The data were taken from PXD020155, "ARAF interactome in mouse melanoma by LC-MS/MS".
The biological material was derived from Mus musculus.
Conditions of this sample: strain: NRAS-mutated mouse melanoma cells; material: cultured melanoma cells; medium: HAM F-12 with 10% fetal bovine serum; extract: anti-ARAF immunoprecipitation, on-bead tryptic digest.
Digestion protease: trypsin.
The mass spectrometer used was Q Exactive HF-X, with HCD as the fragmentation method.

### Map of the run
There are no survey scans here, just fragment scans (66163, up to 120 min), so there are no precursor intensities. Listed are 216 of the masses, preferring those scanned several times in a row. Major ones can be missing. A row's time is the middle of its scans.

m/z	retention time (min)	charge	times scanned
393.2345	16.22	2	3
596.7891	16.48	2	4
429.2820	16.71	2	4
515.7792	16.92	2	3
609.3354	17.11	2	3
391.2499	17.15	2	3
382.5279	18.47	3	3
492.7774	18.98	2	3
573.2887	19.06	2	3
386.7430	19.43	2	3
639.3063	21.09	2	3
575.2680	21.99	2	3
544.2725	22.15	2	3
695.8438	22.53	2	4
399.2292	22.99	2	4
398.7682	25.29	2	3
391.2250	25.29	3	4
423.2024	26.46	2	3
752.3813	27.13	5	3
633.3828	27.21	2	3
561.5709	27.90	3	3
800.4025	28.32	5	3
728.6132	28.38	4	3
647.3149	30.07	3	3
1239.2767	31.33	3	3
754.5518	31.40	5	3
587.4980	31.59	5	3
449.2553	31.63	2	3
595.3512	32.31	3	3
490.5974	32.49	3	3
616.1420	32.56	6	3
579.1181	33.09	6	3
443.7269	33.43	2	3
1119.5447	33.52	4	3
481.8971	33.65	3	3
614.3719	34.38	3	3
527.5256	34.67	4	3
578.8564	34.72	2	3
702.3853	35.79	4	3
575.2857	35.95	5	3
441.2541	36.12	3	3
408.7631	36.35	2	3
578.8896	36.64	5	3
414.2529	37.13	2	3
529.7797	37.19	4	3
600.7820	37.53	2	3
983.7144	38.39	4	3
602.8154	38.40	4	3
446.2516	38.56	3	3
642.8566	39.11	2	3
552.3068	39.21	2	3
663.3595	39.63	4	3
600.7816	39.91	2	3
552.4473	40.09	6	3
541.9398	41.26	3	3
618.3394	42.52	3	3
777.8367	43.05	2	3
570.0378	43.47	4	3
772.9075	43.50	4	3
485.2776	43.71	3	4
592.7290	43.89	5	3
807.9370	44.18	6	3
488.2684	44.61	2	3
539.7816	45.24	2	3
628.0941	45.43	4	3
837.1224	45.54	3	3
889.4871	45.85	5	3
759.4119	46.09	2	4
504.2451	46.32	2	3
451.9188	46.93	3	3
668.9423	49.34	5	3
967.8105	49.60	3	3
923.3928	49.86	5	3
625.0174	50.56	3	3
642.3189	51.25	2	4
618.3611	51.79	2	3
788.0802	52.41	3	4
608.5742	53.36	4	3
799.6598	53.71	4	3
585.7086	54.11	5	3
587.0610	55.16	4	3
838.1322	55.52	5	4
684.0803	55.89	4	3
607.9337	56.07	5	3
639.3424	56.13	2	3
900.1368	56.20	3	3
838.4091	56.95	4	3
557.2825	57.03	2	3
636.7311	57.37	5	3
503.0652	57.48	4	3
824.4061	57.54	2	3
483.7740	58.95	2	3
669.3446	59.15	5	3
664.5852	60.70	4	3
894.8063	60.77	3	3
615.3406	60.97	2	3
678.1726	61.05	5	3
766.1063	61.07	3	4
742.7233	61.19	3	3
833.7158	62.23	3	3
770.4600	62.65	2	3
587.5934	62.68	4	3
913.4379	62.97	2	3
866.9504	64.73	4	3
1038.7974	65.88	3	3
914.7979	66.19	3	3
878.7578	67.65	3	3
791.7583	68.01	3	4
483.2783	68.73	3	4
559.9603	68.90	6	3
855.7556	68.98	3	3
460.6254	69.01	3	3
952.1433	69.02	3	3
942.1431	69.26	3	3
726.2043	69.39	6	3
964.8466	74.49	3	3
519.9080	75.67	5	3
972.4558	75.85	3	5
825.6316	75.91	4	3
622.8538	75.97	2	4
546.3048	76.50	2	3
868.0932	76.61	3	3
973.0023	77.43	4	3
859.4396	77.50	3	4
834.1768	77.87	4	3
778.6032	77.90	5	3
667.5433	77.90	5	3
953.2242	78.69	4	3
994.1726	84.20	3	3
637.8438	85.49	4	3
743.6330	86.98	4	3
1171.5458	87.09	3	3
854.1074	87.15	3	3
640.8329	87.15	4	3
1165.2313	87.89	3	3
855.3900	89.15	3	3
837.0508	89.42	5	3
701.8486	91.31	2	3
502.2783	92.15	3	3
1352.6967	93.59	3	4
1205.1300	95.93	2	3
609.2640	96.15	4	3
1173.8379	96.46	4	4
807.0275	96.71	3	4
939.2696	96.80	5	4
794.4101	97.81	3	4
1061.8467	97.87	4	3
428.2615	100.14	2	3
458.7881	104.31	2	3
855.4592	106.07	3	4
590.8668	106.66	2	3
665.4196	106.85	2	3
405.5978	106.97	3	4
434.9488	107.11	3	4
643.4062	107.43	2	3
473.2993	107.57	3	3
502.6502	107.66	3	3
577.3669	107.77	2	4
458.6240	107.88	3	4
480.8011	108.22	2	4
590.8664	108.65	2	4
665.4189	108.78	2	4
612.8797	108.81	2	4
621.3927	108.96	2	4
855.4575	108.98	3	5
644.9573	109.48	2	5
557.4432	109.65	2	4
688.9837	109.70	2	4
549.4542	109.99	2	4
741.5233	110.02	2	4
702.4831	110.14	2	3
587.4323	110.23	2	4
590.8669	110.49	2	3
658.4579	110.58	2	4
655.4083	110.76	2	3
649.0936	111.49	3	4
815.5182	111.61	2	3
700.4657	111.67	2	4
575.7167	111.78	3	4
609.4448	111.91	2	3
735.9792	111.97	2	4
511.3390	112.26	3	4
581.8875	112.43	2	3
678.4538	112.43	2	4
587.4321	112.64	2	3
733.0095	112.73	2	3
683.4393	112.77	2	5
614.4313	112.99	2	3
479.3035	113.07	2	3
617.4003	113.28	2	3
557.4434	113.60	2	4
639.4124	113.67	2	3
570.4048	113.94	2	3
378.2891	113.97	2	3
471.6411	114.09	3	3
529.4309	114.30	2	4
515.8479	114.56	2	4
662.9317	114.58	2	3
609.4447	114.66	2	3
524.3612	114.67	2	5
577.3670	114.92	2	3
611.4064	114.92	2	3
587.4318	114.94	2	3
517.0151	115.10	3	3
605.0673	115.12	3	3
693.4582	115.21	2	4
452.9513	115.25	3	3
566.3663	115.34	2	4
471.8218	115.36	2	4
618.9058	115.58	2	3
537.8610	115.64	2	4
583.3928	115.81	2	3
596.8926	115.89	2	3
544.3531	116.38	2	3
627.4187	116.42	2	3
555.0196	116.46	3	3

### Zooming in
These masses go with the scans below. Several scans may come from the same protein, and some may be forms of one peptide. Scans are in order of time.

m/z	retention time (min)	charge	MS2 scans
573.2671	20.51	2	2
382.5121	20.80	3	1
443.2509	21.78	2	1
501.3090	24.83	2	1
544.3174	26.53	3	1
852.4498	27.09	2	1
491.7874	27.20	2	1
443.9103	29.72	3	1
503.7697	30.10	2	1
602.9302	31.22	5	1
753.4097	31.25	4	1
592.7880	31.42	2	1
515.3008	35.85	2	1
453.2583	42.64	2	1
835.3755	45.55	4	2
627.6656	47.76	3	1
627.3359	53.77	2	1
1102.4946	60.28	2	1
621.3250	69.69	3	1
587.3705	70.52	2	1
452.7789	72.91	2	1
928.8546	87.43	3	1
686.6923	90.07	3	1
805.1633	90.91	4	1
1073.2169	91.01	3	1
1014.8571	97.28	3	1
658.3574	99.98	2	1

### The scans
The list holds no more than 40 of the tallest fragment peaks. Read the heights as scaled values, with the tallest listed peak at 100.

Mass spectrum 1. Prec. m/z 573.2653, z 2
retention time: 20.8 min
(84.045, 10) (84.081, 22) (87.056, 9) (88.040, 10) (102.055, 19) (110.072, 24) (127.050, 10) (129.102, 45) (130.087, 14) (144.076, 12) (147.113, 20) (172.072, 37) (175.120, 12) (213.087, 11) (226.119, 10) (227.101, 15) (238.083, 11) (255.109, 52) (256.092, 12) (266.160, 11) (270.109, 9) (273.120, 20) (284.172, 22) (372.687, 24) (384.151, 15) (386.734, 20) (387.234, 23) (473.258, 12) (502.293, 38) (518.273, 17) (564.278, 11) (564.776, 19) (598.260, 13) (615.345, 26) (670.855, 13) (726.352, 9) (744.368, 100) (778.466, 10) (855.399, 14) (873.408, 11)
Proposed sequence: NGTEPESFHK, probability 0.99
Ion assignments: Imm-E-H2O = 84.045, Imm-K-NH3 = 84.081, a1 = 87.056, Imm-E = 102.055, Imm-H = 110.072, y1-H2O = 129.102, y1-NH3 = 130.087, a2 = 144.076, y1 = 147.113, b2 = 172.072, int(EP) = 227.101, b3-H2O = 255.109, b3-NH3 = 256.092, y2-H2O = 266.160, b3 = 273.120, y2 = 284.172, y6^2 = 372.687, b4-H2O = 384.151, y4 = 518.273, int(PESFH) = 598.260, y6-H2O = 726.352, y6 = 744.368, y7-H2O = 855.399, y7 = 873.408

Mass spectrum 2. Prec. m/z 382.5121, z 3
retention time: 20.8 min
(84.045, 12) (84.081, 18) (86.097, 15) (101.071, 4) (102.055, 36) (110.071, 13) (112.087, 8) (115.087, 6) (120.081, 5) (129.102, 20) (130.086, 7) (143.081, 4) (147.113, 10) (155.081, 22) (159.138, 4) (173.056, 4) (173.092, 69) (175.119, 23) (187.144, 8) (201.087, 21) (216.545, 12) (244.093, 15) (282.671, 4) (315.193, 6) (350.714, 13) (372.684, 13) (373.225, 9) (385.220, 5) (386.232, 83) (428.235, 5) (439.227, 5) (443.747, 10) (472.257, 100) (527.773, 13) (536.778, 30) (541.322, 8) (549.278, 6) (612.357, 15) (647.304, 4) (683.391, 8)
Proposed sequence: NGTEPESFHK, probability 0.90
Ion assignments: Imm-E-H2O = 84.045, Imm-K-NH3 = 84.081, Imm-E = 102.055, Imm-H = 110.071, Imm-F = 120.081, y1-H2O = 129.102, y1-NH3 = 130.086, y1 = 147.113, y6^2 = 372.684, y5 = 647.304

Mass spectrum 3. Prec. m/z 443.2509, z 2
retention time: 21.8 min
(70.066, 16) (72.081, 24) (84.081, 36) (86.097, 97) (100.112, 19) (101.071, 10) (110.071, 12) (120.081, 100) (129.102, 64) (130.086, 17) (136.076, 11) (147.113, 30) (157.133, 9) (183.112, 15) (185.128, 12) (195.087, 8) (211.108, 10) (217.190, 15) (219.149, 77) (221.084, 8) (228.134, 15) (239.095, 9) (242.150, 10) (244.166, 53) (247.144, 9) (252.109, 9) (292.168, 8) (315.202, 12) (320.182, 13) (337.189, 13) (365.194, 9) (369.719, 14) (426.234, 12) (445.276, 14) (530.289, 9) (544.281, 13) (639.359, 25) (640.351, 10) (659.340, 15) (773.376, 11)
Proposed sequence: FVGHGLQK, probability 0.98
Ion assignments: Imm-V = 72.081, Imm-K-NH3 = 84.081, Imm-L/I = 86.097, Imm-Q = 101.071, Imm-H = 110.071, Imm-F = 120.081, y1-H2O = 129.102, y1-NH3 = 130.086, y1 = 147.113, int(GH) = 195.087, a2 = 219.149, int(LQ) = 242.150, b2 = 247.144, int(GHG) = 252.109, y6^2 = 320.182, int(GHGL) = 365.194, y7^2 = 369.719, y4 = 445.276, y6 = 639.359

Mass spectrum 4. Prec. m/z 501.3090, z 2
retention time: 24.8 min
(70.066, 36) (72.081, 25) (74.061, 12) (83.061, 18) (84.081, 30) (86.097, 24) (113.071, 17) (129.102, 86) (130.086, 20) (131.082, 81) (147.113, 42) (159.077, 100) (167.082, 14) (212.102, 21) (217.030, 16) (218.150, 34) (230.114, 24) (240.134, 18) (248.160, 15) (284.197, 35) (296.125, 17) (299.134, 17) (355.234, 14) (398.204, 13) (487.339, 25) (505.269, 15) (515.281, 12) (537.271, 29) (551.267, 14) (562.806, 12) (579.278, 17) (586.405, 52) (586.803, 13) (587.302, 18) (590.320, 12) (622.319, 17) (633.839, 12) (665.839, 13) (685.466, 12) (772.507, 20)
Proposed sequence: TGASVVAIRK, probability 0.99
Ion assignments: Imm-V = 72.081, a1 = 74.061, Imm-K-NH3 = 84.081, Imm-L/I = 86.097, y1-H2O = 129.102, y1-NH3 = 130.086, a2 = 131.082, y1 = 147.113, b2 = 159.077, b3-H2O = 212.102, b3 = 230.114, int(VAI) = 284.197, b4-H2O = 299.134, b5-H2O = 398.204, y4 = 487.339, b6 = 515.281, y5 = 586.405, y6 = 685.466, y7 = 772.507

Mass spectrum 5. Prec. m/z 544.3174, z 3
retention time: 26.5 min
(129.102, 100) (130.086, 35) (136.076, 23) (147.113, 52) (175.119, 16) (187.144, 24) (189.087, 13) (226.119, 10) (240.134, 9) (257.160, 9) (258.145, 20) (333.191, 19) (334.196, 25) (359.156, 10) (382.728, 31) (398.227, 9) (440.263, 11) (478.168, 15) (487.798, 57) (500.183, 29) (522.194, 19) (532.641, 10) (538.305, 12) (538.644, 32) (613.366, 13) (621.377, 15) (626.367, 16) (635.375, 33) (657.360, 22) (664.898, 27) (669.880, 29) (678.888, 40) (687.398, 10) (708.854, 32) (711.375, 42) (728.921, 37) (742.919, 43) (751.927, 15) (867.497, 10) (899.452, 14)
Proposed sequence: RSPVPARPLPPTSQK, probability 0.90
Ion assignments: y1-H2O = 129.102, y1-NH3 = 130.086, y1 = 147.113, int(TS) = 189.087, y2-H2O = 257.160, y2-NH3 = 258.145, b7^2 = 382.728, b4 = 440.263, b9^2 = 487.798, precursor-H2O^3 = 538.305, precursor-NH3^3 = 538.644, b12-H2O^2 = 626.367, b12^2 = 635.375, y6 = 657.360, b13-H2O^2 = 669.880, b13^2 = 678.888, y14-H2O^2 = 728.921, b14^2 = 742.919, y8 = 867.497

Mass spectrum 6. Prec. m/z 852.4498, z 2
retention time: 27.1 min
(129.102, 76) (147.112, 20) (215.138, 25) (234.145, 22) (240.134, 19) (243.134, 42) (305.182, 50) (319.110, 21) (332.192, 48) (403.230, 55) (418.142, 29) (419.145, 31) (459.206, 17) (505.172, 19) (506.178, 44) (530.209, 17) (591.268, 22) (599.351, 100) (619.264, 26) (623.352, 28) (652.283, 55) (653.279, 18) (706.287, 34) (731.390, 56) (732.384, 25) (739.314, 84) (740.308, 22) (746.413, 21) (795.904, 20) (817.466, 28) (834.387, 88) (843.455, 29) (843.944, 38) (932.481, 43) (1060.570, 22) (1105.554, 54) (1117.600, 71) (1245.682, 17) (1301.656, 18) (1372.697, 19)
Proposed sequence: IESEKGKDAFPVAGQK, probability 0.99
Ion assignments: y1-H2O = 129.102, y1 = 147.112, a2 = 215.138, b2 = 243.134, y3 = 332.192, y4 = 403.230, b4 = 459.206, y6 = 599.351, y12^2 = 623.352, y14^2 = 731.390, y7 = 746.413, y15^2 = 795.904, y8 = 817.466, precursor-H2O^2 = 843.455, precursor-NH3^2 = 843.944, y9 = 932.481, y10 = 1060.570, b10 = 1105.554, y11 = 1117.600, y12 = 1245.682, b12 = 1301.656, b13 = 1372.697

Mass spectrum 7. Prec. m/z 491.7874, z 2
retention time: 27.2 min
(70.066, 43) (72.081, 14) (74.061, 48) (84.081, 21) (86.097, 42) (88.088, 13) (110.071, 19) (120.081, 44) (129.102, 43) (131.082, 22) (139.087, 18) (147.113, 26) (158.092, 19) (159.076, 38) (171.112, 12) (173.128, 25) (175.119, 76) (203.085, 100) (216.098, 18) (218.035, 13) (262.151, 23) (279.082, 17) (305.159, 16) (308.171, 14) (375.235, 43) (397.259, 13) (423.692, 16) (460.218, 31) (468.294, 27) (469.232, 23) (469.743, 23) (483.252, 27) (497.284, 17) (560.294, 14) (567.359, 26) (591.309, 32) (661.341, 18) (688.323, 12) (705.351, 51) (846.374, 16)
Proposed sequence: TGGSLVAHIK, probability 0.99
Ion assignments: Imm-V = 72.081, a1 = 74.061, Imm-K-NH3 = 84.081, Imm-L/I = 86.097, Imm-H = 110.071, y1-H2O = 129.102, a2 = 131.082, y1 = 147.113, b2 = 159.076, b3 = 216.098, int(VAH) = 308.171, y7-H2O^2 = 375.235, y3 = 397.259, y4 = 468.294, y5 = 567.359

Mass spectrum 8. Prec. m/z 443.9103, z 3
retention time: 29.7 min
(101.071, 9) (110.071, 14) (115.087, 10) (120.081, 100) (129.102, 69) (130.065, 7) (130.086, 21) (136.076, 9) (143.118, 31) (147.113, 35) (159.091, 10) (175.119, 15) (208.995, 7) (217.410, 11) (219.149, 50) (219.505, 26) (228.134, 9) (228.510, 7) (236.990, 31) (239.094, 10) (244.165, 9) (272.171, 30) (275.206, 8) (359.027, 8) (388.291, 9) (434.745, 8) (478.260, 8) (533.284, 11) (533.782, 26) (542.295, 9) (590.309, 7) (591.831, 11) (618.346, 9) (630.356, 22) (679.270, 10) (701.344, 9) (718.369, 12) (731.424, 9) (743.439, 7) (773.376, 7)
Proposed sequence: FVQSHLDDLKK, probability 0.99
Ion assignments: Imm-Q = 101.071, Imm-H = 110.071, Imm-F = 120.081, y1-H2O = 129.102, y1-NH3 = 130.086, y1 = 147.113, a2 = 219.149, int(VQ) = 228.134, y2 = 275.206, y3 = 388.291, y7^2 = 434.745, y8^2 = 478.260, y9-H2O^2 = 533.284, y9-NH3^2 = 533.782, y9^2 = 542.295, y10^2 = 591.831, y5 = 618.346, y6 = 731.424

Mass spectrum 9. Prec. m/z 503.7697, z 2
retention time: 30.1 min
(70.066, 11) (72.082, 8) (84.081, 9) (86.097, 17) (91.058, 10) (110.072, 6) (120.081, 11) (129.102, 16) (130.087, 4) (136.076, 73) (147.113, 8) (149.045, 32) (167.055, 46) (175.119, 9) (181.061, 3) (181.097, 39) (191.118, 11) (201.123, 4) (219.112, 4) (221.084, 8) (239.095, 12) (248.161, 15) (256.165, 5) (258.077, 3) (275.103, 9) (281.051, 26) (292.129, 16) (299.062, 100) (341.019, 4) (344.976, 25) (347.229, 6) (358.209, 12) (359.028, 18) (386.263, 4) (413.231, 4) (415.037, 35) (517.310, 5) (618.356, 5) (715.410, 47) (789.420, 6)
Proposed sequence: YQPTIQTR, probability 0.99
Ion assignments: Imm-P = 70.066, Imm-L/I = 86.097, Imm-Y = 136.076, y1 = 175.119, b2-NH3 = 275.103, b2 = 292.129, y6^2 = 358.209, y7-H2O^2 = 413.231, y4 = 517.310, y5 = 618.356, y6 = 715.410

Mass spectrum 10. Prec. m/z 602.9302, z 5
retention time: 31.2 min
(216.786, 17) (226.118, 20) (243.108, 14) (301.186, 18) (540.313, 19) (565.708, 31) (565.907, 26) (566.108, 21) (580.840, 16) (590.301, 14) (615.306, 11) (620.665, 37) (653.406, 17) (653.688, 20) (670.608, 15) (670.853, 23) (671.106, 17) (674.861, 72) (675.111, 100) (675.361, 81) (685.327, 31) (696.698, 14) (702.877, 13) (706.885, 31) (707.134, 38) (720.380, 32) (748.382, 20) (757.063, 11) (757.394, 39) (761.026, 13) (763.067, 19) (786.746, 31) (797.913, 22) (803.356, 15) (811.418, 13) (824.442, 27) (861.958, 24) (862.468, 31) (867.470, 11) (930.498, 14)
Proposed sequence: SVKPQLAQAEVHKVPRPENEQLRNDK, probability 0.90
Ion assignments: b5 = 540.313, y24^5 = 565.708, y24^5 13C = 565.907, y24^5 13C2 = 566.108, y15^3 = 620.665, y16^3 = 653.688, y17^3 = 696.698, y18^3 = 720.380, y12^2 = 748.382, y19^3 = 763.067, y20^3 = 786.746, y13^2 = 797.913, y21^3 = 824.442, y14^2 = 861.958, y15^2 = 930.498

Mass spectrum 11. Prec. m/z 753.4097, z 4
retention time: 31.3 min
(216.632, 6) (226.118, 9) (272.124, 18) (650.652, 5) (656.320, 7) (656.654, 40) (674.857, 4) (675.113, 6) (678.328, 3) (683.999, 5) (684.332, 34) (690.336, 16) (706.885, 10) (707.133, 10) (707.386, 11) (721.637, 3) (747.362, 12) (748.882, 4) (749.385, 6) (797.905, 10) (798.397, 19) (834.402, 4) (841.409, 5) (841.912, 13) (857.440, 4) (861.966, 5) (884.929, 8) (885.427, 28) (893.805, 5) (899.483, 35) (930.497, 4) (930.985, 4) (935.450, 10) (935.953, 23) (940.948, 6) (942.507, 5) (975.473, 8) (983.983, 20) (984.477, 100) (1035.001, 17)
Same neutral mass as scan 10, at another charge and at about the same time. Shared peaks include scan 10's y13^2, y14^2 and y15^2.
Proposed sequence: SVKPQLAQAEVHKVPRPENEQLRNDK, probability 0.60
Ion assignments: y23^4 = 674.857, y23^4 13C = 675.113, y24^4 = 706.885, y24^4 13C = 707.133, y24^4 13C2 = 707.386, y13^2 = 797.905, y14^2 = 861.966, y7-NH3 = 885.427, y23^3 = 899.483, y15^2 = 930.497

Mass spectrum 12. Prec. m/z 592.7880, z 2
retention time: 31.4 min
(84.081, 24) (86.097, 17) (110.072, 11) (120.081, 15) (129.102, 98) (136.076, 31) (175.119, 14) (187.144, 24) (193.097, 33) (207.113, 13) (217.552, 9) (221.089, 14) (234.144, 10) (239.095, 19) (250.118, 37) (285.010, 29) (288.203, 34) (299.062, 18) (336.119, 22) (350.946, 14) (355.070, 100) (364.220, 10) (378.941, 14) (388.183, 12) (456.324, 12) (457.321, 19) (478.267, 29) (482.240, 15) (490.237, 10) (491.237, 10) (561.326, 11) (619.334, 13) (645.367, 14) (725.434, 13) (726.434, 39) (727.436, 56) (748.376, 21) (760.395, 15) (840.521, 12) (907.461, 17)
Proposed sequence: NYFDGEGKVR, probability 0.90
Ion assignments: Imm-K-NH3 = 84.081, Imm-F = 120.081, Imm-Y = 136.076, y1 = 175.119, a2 = 250.118, y6 = 645.367, y7 = 760.395, y8 = 907.461

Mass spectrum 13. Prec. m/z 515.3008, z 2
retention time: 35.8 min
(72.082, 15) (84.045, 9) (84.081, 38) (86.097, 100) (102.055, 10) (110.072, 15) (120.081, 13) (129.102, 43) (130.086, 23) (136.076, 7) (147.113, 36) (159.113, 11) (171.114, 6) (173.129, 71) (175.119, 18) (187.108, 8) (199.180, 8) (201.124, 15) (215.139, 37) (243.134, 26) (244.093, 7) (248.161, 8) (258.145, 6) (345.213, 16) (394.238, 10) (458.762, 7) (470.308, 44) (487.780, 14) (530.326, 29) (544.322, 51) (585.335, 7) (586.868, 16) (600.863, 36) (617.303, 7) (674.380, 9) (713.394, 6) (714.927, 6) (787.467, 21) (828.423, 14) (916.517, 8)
Proposed sequence: LEIERLEK, probability 0.99
Ion assignments: Imm-E-H2O = 84.045, Imm-K-NH3 = 84.081, Imm-L/I = 86.097, Imm-E = 102.055, y1-H2O = 129.102, y1-NH3 = 130.086, y1 = 147.113, a2 = 215.139, b2 = 243.134, y2-H2O = 258.145, y6^2 = 394.238, y7^2 = 458.762, y5 = 674.380, y6 = 787.467, y7 = 916.517

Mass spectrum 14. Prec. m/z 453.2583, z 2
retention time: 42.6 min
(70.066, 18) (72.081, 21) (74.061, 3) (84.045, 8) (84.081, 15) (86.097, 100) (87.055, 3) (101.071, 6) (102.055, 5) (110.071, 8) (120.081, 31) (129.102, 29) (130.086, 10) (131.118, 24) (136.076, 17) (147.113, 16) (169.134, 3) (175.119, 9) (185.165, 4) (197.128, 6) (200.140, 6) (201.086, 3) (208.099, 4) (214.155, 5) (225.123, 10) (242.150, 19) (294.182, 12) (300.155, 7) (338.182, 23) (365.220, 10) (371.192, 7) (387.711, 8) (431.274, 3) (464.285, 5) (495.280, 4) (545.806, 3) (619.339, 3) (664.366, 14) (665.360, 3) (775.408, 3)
Proposed sequence: LQAEVAFK, probability 0.99
Ion assignments: Imm-V = 72.081, Imm-E-H2O = 84.045, Imm-K-NH3 = 84.081, Imm-L/I = 86.097, Imm-Q = 101.071, Imm-E = 102.055, Imm-F = 120.081, y1-H2O = 129.102, y1-NH3 = 130.086, y1 = 147.113, int(AE) = 201.086, a2 = 214.155, b2-NH3 = 225.123, b2 = 242.150, y2 = 294.182, int(AEV) = 300.155, y3 = 365.220, int(AEVA) = 371.192, y7-H2O^2 = 387.711, y4 = 464.285, y6 = 664.366

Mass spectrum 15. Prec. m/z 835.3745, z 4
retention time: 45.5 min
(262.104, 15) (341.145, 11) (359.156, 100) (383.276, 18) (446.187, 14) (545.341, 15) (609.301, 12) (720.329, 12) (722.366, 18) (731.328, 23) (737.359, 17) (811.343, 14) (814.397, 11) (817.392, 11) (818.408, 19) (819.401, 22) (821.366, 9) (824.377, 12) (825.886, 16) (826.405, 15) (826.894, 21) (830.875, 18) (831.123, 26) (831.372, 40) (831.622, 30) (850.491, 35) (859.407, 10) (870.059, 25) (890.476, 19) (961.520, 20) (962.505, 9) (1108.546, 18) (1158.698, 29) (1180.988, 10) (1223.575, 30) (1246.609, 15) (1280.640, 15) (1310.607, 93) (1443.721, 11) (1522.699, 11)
Proposed sequence: unassigned

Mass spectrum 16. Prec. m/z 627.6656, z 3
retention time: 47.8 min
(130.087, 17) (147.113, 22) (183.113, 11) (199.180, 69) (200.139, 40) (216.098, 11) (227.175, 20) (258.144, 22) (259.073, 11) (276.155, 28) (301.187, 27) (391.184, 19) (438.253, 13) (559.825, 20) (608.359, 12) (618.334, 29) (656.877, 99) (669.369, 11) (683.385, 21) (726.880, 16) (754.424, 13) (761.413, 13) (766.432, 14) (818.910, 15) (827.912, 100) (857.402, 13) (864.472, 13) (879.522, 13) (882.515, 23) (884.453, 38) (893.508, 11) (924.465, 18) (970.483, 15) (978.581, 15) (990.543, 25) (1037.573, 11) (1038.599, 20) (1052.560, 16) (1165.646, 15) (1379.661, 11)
Proposed sequence: ILSDDTALKEYKIDEK, probability 0.99
Ion assignments: y1-NH3 = 130.087, y1 = 147.113, a2 = 199.180, b2 = 227.175, y2-H2O = 258.144, y2 = 276.155, y3 = 391.184, y11^2 = 669.369, y12^2 = 726.880, y14-H2O^2 = 818.910, y14^2 = 827.912, y15^2 = 884.453, y7 = 924.465, y8 = 1052.560, y9 = 1165.646

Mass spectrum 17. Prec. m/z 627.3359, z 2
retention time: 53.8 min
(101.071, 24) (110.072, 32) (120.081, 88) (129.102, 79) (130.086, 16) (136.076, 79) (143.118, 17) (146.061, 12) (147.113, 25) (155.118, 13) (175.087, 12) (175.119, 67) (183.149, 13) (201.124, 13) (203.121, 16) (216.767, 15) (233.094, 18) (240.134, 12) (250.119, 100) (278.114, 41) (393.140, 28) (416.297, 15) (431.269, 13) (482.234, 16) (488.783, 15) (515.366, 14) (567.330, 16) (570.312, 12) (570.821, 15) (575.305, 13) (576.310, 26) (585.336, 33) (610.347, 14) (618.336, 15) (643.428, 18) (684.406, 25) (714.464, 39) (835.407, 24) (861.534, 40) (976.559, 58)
Proposed sequence: NYDFAQVLKR, probability 0.99
Ion assignments: Imm-Q = 101.071, Imm-F = 120.081, Imm-Y = 136.076, y1 = 175.119, a2 = 250.119, b2 = 278.114, b3 = 393.140, y3 = 416.297, y7^2 = 431.269, y8^2 = 488.783, y4 = 515.366, y9^2 = 570.312, precursor-H2O^2 = 618.336, y5 = 643.428, y6 = 714.464, y7 = 861.534, y8 = 976.559

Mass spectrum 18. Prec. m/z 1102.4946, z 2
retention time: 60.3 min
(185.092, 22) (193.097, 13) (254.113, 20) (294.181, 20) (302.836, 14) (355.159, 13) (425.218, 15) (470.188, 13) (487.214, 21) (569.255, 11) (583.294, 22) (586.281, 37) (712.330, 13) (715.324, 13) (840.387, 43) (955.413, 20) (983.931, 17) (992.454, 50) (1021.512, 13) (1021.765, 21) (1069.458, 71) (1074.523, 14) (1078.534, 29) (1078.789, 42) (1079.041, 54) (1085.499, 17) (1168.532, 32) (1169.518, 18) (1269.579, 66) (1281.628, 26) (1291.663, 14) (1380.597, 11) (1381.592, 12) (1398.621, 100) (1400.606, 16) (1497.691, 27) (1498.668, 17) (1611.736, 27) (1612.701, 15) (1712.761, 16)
Proposed sequence: GYPSSTNVETVNDGAESAMFK, probability 0.99
Ion assignments: int(PS) = 185.092, a2 = 193.097, y2 = 294.181, y3 = 425.218, int(PSSTN) = 487.214, y5 = 583.294, int(PSSTNV) = 586.281, y6 = 712.330, y8 = 840.387, y9 = 955.413, y19-NH3^2 = 983.931, y19^2 = 992.454, y10 = 1069.458, y11 = 1168.532, y12 = 1269.579, y13-H2O = 1380.597, y13-NH3 = 1381.592, y13 = 1398.621, y14 = 1497.691, y15 = 1611.736, y16 = 1712.761

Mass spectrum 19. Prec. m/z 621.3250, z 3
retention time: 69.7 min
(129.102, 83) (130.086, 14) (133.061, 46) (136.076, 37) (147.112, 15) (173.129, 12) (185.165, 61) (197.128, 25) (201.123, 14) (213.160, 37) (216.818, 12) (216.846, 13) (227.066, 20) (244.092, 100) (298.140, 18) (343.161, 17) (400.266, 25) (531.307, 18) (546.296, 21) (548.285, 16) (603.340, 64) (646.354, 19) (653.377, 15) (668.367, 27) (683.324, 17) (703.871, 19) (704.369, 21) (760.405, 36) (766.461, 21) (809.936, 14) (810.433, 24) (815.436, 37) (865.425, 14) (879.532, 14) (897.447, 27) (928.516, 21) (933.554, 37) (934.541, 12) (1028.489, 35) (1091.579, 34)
Proposed sequence: DQVLDTVYLFHMPRK, probability 0.99
Ion assignments: y1-H2O = 129.102, y1-NH3 = 130.086, Imm-Y = 136.076, y1 = 147.112, int(TV-CO) = 173.129, int(VL-CO) = 185.165, int(TV) = 201.123, int(VL) = 213.160, b2-NH3 = 227.066, b2 = 244.092, b3 = 343.161, y3 = 400.266, y4 = 531.307, y8^2 = 546.296, y10^2 = 646.354, y5 = 668.367, y11^2 = 703.871, y11^2 13C = 704.369, y12^2 = 760.405, y13^2 = 809.936, y13^2 13C = 810.433, y6 = 815.436, y7 = 928.516, y8 = 1091.579

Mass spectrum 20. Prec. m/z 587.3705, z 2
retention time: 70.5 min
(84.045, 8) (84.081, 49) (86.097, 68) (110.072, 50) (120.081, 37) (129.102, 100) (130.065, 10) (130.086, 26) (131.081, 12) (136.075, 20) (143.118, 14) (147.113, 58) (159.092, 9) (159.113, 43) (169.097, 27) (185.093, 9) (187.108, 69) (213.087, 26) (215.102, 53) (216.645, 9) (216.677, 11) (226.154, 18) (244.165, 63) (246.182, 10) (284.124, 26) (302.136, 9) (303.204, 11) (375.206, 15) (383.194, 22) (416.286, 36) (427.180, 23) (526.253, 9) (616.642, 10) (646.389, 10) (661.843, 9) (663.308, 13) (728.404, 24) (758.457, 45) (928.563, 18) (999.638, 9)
Proposed sequence: LRFLIDIGVK, probability 0.90
Ion assignments: Imm-K-NH3 = 84.081, Imm-L/I = 86.097, Imm-F = 120.081, y1-H2O = 129.102, y1-NH3 = 130.086, y1 = 147.113, y2 = 246.182, y3 = 303.204, y4 = 416.286, b6 = 758.457, b8 = 928.563

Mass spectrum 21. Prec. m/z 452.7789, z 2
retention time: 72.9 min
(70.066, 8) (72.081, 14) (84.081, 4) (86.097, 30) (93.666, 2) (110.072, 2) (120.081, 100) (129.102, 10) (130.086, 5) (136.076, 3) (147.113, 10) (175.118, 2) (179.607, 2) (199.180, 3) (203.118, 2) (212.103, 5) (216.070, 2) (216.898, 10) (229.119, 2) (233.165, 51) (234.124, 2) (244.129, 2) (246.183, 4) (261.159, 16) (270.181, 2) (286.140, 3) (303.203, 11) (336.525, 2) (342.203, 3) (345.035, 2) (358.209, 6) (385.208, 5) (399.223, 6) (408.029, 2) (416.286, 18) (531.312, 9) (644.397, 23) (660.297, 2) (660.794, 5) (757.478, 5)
Compared with scan 20, the neutral mass is about 269.18 Da lighter. The peaks in common include that scan's y1, y2, y3 and y4.
Proposed sequence: FLIDIGVK, probability 0.99
Ion assignments: Imm-V = 72.081, Imm-K-NH3 = 84.081, Imm-L/I = 86.097, Imm-F = 120.081, y1-H2O = 129.102, y1-NH3 = 130.086, y1 = 147.113, int(ID) = 229.119, a2 = 233.165, y2 = 246.183, b2 = 261.159, int(IGV) = 270.181, int(DIG) = 286.140, y3 = 303.203, int(LID) = 342.203, int(DIGV) = 385.208, int(IDIG) = 399.223, y4 = 416.286, y5 = 531.312, y6 = 644.397, y7 = 757.478

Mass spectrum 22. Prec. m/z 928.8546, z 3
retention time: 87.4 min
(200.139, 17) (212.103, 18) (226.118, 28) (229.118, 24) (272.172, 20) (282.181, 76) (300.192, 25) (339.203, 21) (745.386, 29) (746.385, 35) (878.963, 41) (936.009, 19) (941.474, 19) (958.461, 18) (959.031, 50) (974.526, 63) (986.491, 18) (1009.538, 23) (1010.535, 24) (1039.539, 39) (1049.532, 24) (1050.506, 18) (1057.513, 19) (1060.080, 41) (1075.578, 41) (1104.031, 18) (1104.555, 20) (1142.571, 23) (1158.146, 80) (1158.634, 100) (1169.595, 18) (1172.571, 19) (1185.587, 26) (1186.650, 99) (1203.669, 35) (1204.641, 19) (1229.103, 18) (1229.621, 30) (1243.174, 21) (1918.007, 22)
Proposed sequence: VSLLGPVTTPEFQLVKTPLSSSLSQR, probability 0.90
Ion assignments: b3-H2O = 282.181, b3 = 300.192, y7-H2O = 746.385, y17^2 = 959.031, y9 = 974.526, y18^2 = 1009.538, y19^2 = 1060.080, y10 = 1075.578, y21^2 = 1158.146, y22^2 = 1186.650, y11 = 1203.669, y23^2 = 1243.174

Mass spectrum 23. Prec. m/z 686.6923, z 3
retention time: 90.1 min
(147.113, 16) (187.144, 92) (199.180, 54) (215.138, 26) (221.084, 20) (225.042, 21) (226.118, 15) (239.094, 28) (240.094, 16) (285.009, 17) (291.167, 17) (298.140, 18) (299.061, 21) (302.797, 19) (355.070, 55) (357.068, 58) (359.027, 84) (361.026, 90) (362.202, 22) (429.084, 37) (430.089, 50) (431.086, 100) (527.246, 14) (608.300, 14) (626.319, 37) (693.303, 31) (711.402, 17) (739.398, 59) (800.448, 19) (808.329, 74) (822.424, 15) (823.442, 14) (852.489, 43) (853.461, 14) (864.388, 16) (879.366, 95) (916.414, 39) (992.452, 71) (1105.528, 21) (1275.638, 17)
Proposed sequence: TIPEASALGLILADSDEASGK, probability 0.99
Ion assignments: y1 = 147.113, a2 = 187.144, b2 = 215.138, y3 = 291.167, int(PEA) = 298.140, y4 = 362.202, y7 = 693.303, y8 = 808.329, y9 = 879.366, y10 = 992.452, y11 = 1105.528, y13 = 1275.638

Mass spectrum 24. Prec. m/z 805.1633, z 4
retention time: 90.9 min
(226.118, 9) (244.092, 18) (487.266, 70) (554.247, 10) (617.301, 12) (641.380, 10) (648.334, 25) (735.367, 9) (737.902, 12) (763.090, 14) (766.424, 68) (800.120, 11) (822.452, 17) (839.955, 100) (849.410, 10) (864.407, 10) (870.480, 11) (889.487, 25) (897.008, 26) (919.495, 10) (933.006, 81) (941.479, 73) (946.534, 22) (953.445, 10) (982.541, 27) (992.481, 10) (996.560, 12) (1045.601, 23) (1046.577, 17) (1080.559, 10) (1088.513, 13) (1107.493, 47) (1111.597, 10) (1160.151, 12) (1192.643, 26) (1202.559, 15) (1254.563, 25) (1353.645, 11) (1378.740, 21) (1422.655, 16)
Proposed sequence: KENYLSEQDFVSVFGITRGQFTALPGWK, probability 0.90
Ion assignments: int(EN) = 244.092, y4 = 487.266, b9^2 = 554.247, b5 = 648.334, b6 = 735.367, y13^2 = 737.902, y14^2 = 766.424, y15^2 = 839.955, b7 = 864.407, y16^2 = 889.487, y8 = 919.495, y17^2 = 933.006, y18^2 = 982.541, b9 = 1107.493, b10 = 1254.563, b11 = 1353.645, b12-H2O = 1422.655

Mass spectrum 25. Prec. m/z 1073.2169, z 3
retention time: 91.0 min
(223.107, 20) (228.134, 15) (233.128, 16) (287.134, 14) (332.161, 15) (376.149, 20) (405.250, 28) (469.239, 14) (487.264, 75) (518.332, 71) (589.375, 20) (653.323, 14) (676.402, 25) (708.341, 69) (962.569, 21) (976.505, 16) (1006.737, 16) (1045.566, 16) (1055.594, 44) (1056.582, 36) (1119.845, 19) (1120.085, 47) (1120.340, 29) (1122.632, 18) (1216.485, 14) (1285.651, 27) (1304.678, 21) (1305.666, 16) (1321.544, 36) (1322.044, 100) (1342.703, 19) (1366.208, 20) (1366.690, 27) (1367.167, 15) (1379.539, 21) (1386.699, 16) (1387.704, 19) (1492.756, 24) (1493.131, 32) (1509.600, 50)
Proposed sequence: KENYLSEQDFVSVFGITRGQFTALPGWK, probability 0.60
Ion assignments: y4 = 487.264, y23^2 = 1285.651, b24^2 = 1366.208

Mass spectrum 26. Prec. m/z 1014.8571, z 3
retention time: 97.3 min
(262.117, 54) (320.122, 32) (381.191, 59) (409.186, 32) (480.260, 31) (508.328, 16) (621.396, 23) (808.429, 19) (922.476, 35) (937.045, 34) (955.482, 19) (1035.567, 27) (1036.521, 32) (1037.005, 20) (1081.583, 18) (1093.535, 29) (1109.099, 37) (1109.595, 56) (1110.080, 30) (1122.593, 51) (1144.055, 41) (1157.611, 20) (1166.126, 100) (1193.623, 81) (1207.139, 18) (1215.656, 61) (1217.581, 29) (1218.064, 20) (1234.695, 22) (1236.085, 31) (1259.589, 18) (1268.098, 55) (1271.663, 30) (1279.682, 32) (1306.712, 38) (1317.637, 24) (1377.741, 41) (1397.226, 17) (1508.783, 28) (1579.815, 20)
Proposed sequence: YSSFQVNGGDDIRQIQSLENGILFLTK, probability 0.90
Ion assignments: b3-H2O = 320.122, y5 = 621.396, y16^2 = 937.045, y20^2 = 1109.099, y20^2 13C = 1109.595, y21-NH3^2 = 1157.611, y21^2 = 1166.126, y22-NH3^2 = 1207.139, y22^2 = 1215.656, y11 = 1234.695, y23^2 = 1279.682
Likely interfering peptide: GFGFVTM(+15.99)TNYEEAAMAIASLNGYRLGDK, charge 3, m/z 1014.82; its peaks: b3 = 262.117, b4 = 409.186, y7 = 808.429, y8 = 922.476, y10 = 1122.593, y11 = 1193.623, y12 = 1306.712, y13 = 1377.741, y14 = 1508.783

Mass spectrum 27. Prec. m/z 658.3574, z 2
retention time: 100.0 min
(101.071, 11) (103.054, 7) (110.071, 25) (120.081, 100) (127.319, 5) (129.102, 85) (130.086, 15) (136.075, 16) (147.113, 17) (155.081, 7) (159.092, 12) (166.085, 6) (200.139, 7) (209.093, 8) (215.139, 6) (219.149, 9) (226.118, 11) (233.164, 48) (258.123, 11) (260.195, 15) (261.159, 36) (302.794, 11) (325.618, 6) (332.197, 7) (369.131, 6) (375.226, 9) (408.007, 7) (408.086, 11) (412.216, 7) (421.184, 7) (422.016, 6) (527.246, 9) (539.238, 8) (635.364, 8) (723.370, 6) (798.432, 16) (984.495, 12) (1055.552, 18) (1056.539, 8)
Proposed sequence: FLAWYFLDLK, probability 0.99
Ion assignments: Imm-F = 120.081, y1-H2O = 129.102, y1-NH3 = 130.086, Imm-Y = 136.075, y1 = 147.113, Imm-W = 159.092, a2 = 233.164, int(AW) = 258.123, y2 = 260.195, b2 = 261.159, b3 = 332.197, y3 = 375.226, int(AWY) = 421.184, y5 = 635.364, y6 = 798.432, y8 = 1055.552, b8 = 1056.539

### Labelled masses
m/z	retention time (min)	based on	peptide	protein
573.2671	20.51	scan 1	NGTEPESFHK	Pan2
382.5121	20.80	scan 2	NGTEPESFHK	Pan2
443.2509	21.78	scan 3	FVGHGLQK	Pan2
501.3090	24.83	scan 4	TGASVVAIRK	Hp1bp3
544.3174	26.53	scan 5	RSPVPARPLPPTSQK	Lsm14a
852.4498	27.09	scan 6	IESEKGKDAFPVAGQK	Rad23b
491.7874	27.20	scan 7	TGGSLVAHIK	Pan2
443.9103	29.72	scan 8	FVQSHLDDLKK	Rrp12
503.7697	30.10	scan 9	YQPTIQTR	Pan2
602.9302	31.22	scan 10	SVKPQLAQAEVHKVPRPENEQLRNDK	a variant or close relative of Lsm14a
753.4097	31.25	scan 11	SVKPQLAQAEVHKVPRPENEQLRNDK (uncertain)	a variant or close relative of Lsm14a, if the peptide is right
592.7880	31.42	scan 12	NYFDGEGKVR	Kif23
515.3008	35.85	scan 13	LEIERLEK	Kif23
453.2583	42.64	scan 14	LQAEVAFK	Pan2
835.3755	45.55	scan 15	unknown	-
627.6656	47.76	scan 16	ILSDDTALKEYKIDEK	Rad23b
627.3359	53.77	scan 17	NYDFAQVLKR	Pan2
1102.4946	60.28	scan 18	GYPSSTNVETVNDGAESAMFK	Avil
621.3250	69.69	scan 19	DQVLDTVYLFHMPRK	Pan2
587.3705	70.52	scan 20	LRFLIDIGVK	Pan2
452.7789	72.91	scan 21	FLIDIGVK	Pan2
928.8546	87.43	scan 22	VSLLGPVTTPEFQLVKTPLSSSLSQR	Racgap1
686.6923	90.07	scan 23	TIPEASALGLILADSDEASGK	Pan2
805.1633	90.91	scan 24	KENYLSEQDFVSVFGITRGQFTALPGWK	Avil
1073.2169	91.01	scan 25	KENYLSEQDFVSVFGITRGQFTALPGWK (uncertain)	Avil, if the peptide is right
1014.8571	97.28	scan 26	YSSFQVNGGDDIRQIQSLENGILFLTK	Pan2
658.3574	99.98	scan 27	FLAWYFLDLK	Pan2

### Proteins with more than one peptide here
- Scans 1, 2, 3, 7, 9, 14, 17, 19, 20, 21, 23, 26 and 27: 12 peptides of PAN2-PAN3 deadenylation complex catalytic subunit Pan2 (Pan2, Q8BGF7). These scans cover residues 108-134, 585-605, 692-701, 719-726, 752-759, 863-872, 1068-1085, 1097-1111, 1118-1127 and 1155-1164 of its 1200 residues.
- Scans 5 and 10: 2 peptides of Protein LSM14 homolog A (Lsm14a, Q8K2F8) or of its close relatives. Scan 11 may belong here too.
- Scans 6 and 16: 2 peptides of UV excision repair protein RAD23 homolog B (Rad23b, P54728). These scans cover residues 30-45 and 52-67 of its 416 residues.
- Scans 12 and 13: 2 peptides of Kinesin-like protein KIF23 (Kif23, E9Q5G3). These scans cover residues 399-408 and 557-564 of its 953 residues.
- Scans 18 and 24: 2 peptides of Advillin (Avil, O88398). These scans cover residues 320-340 and 781-808 of its 819 residues. Scan 25 may belong here too.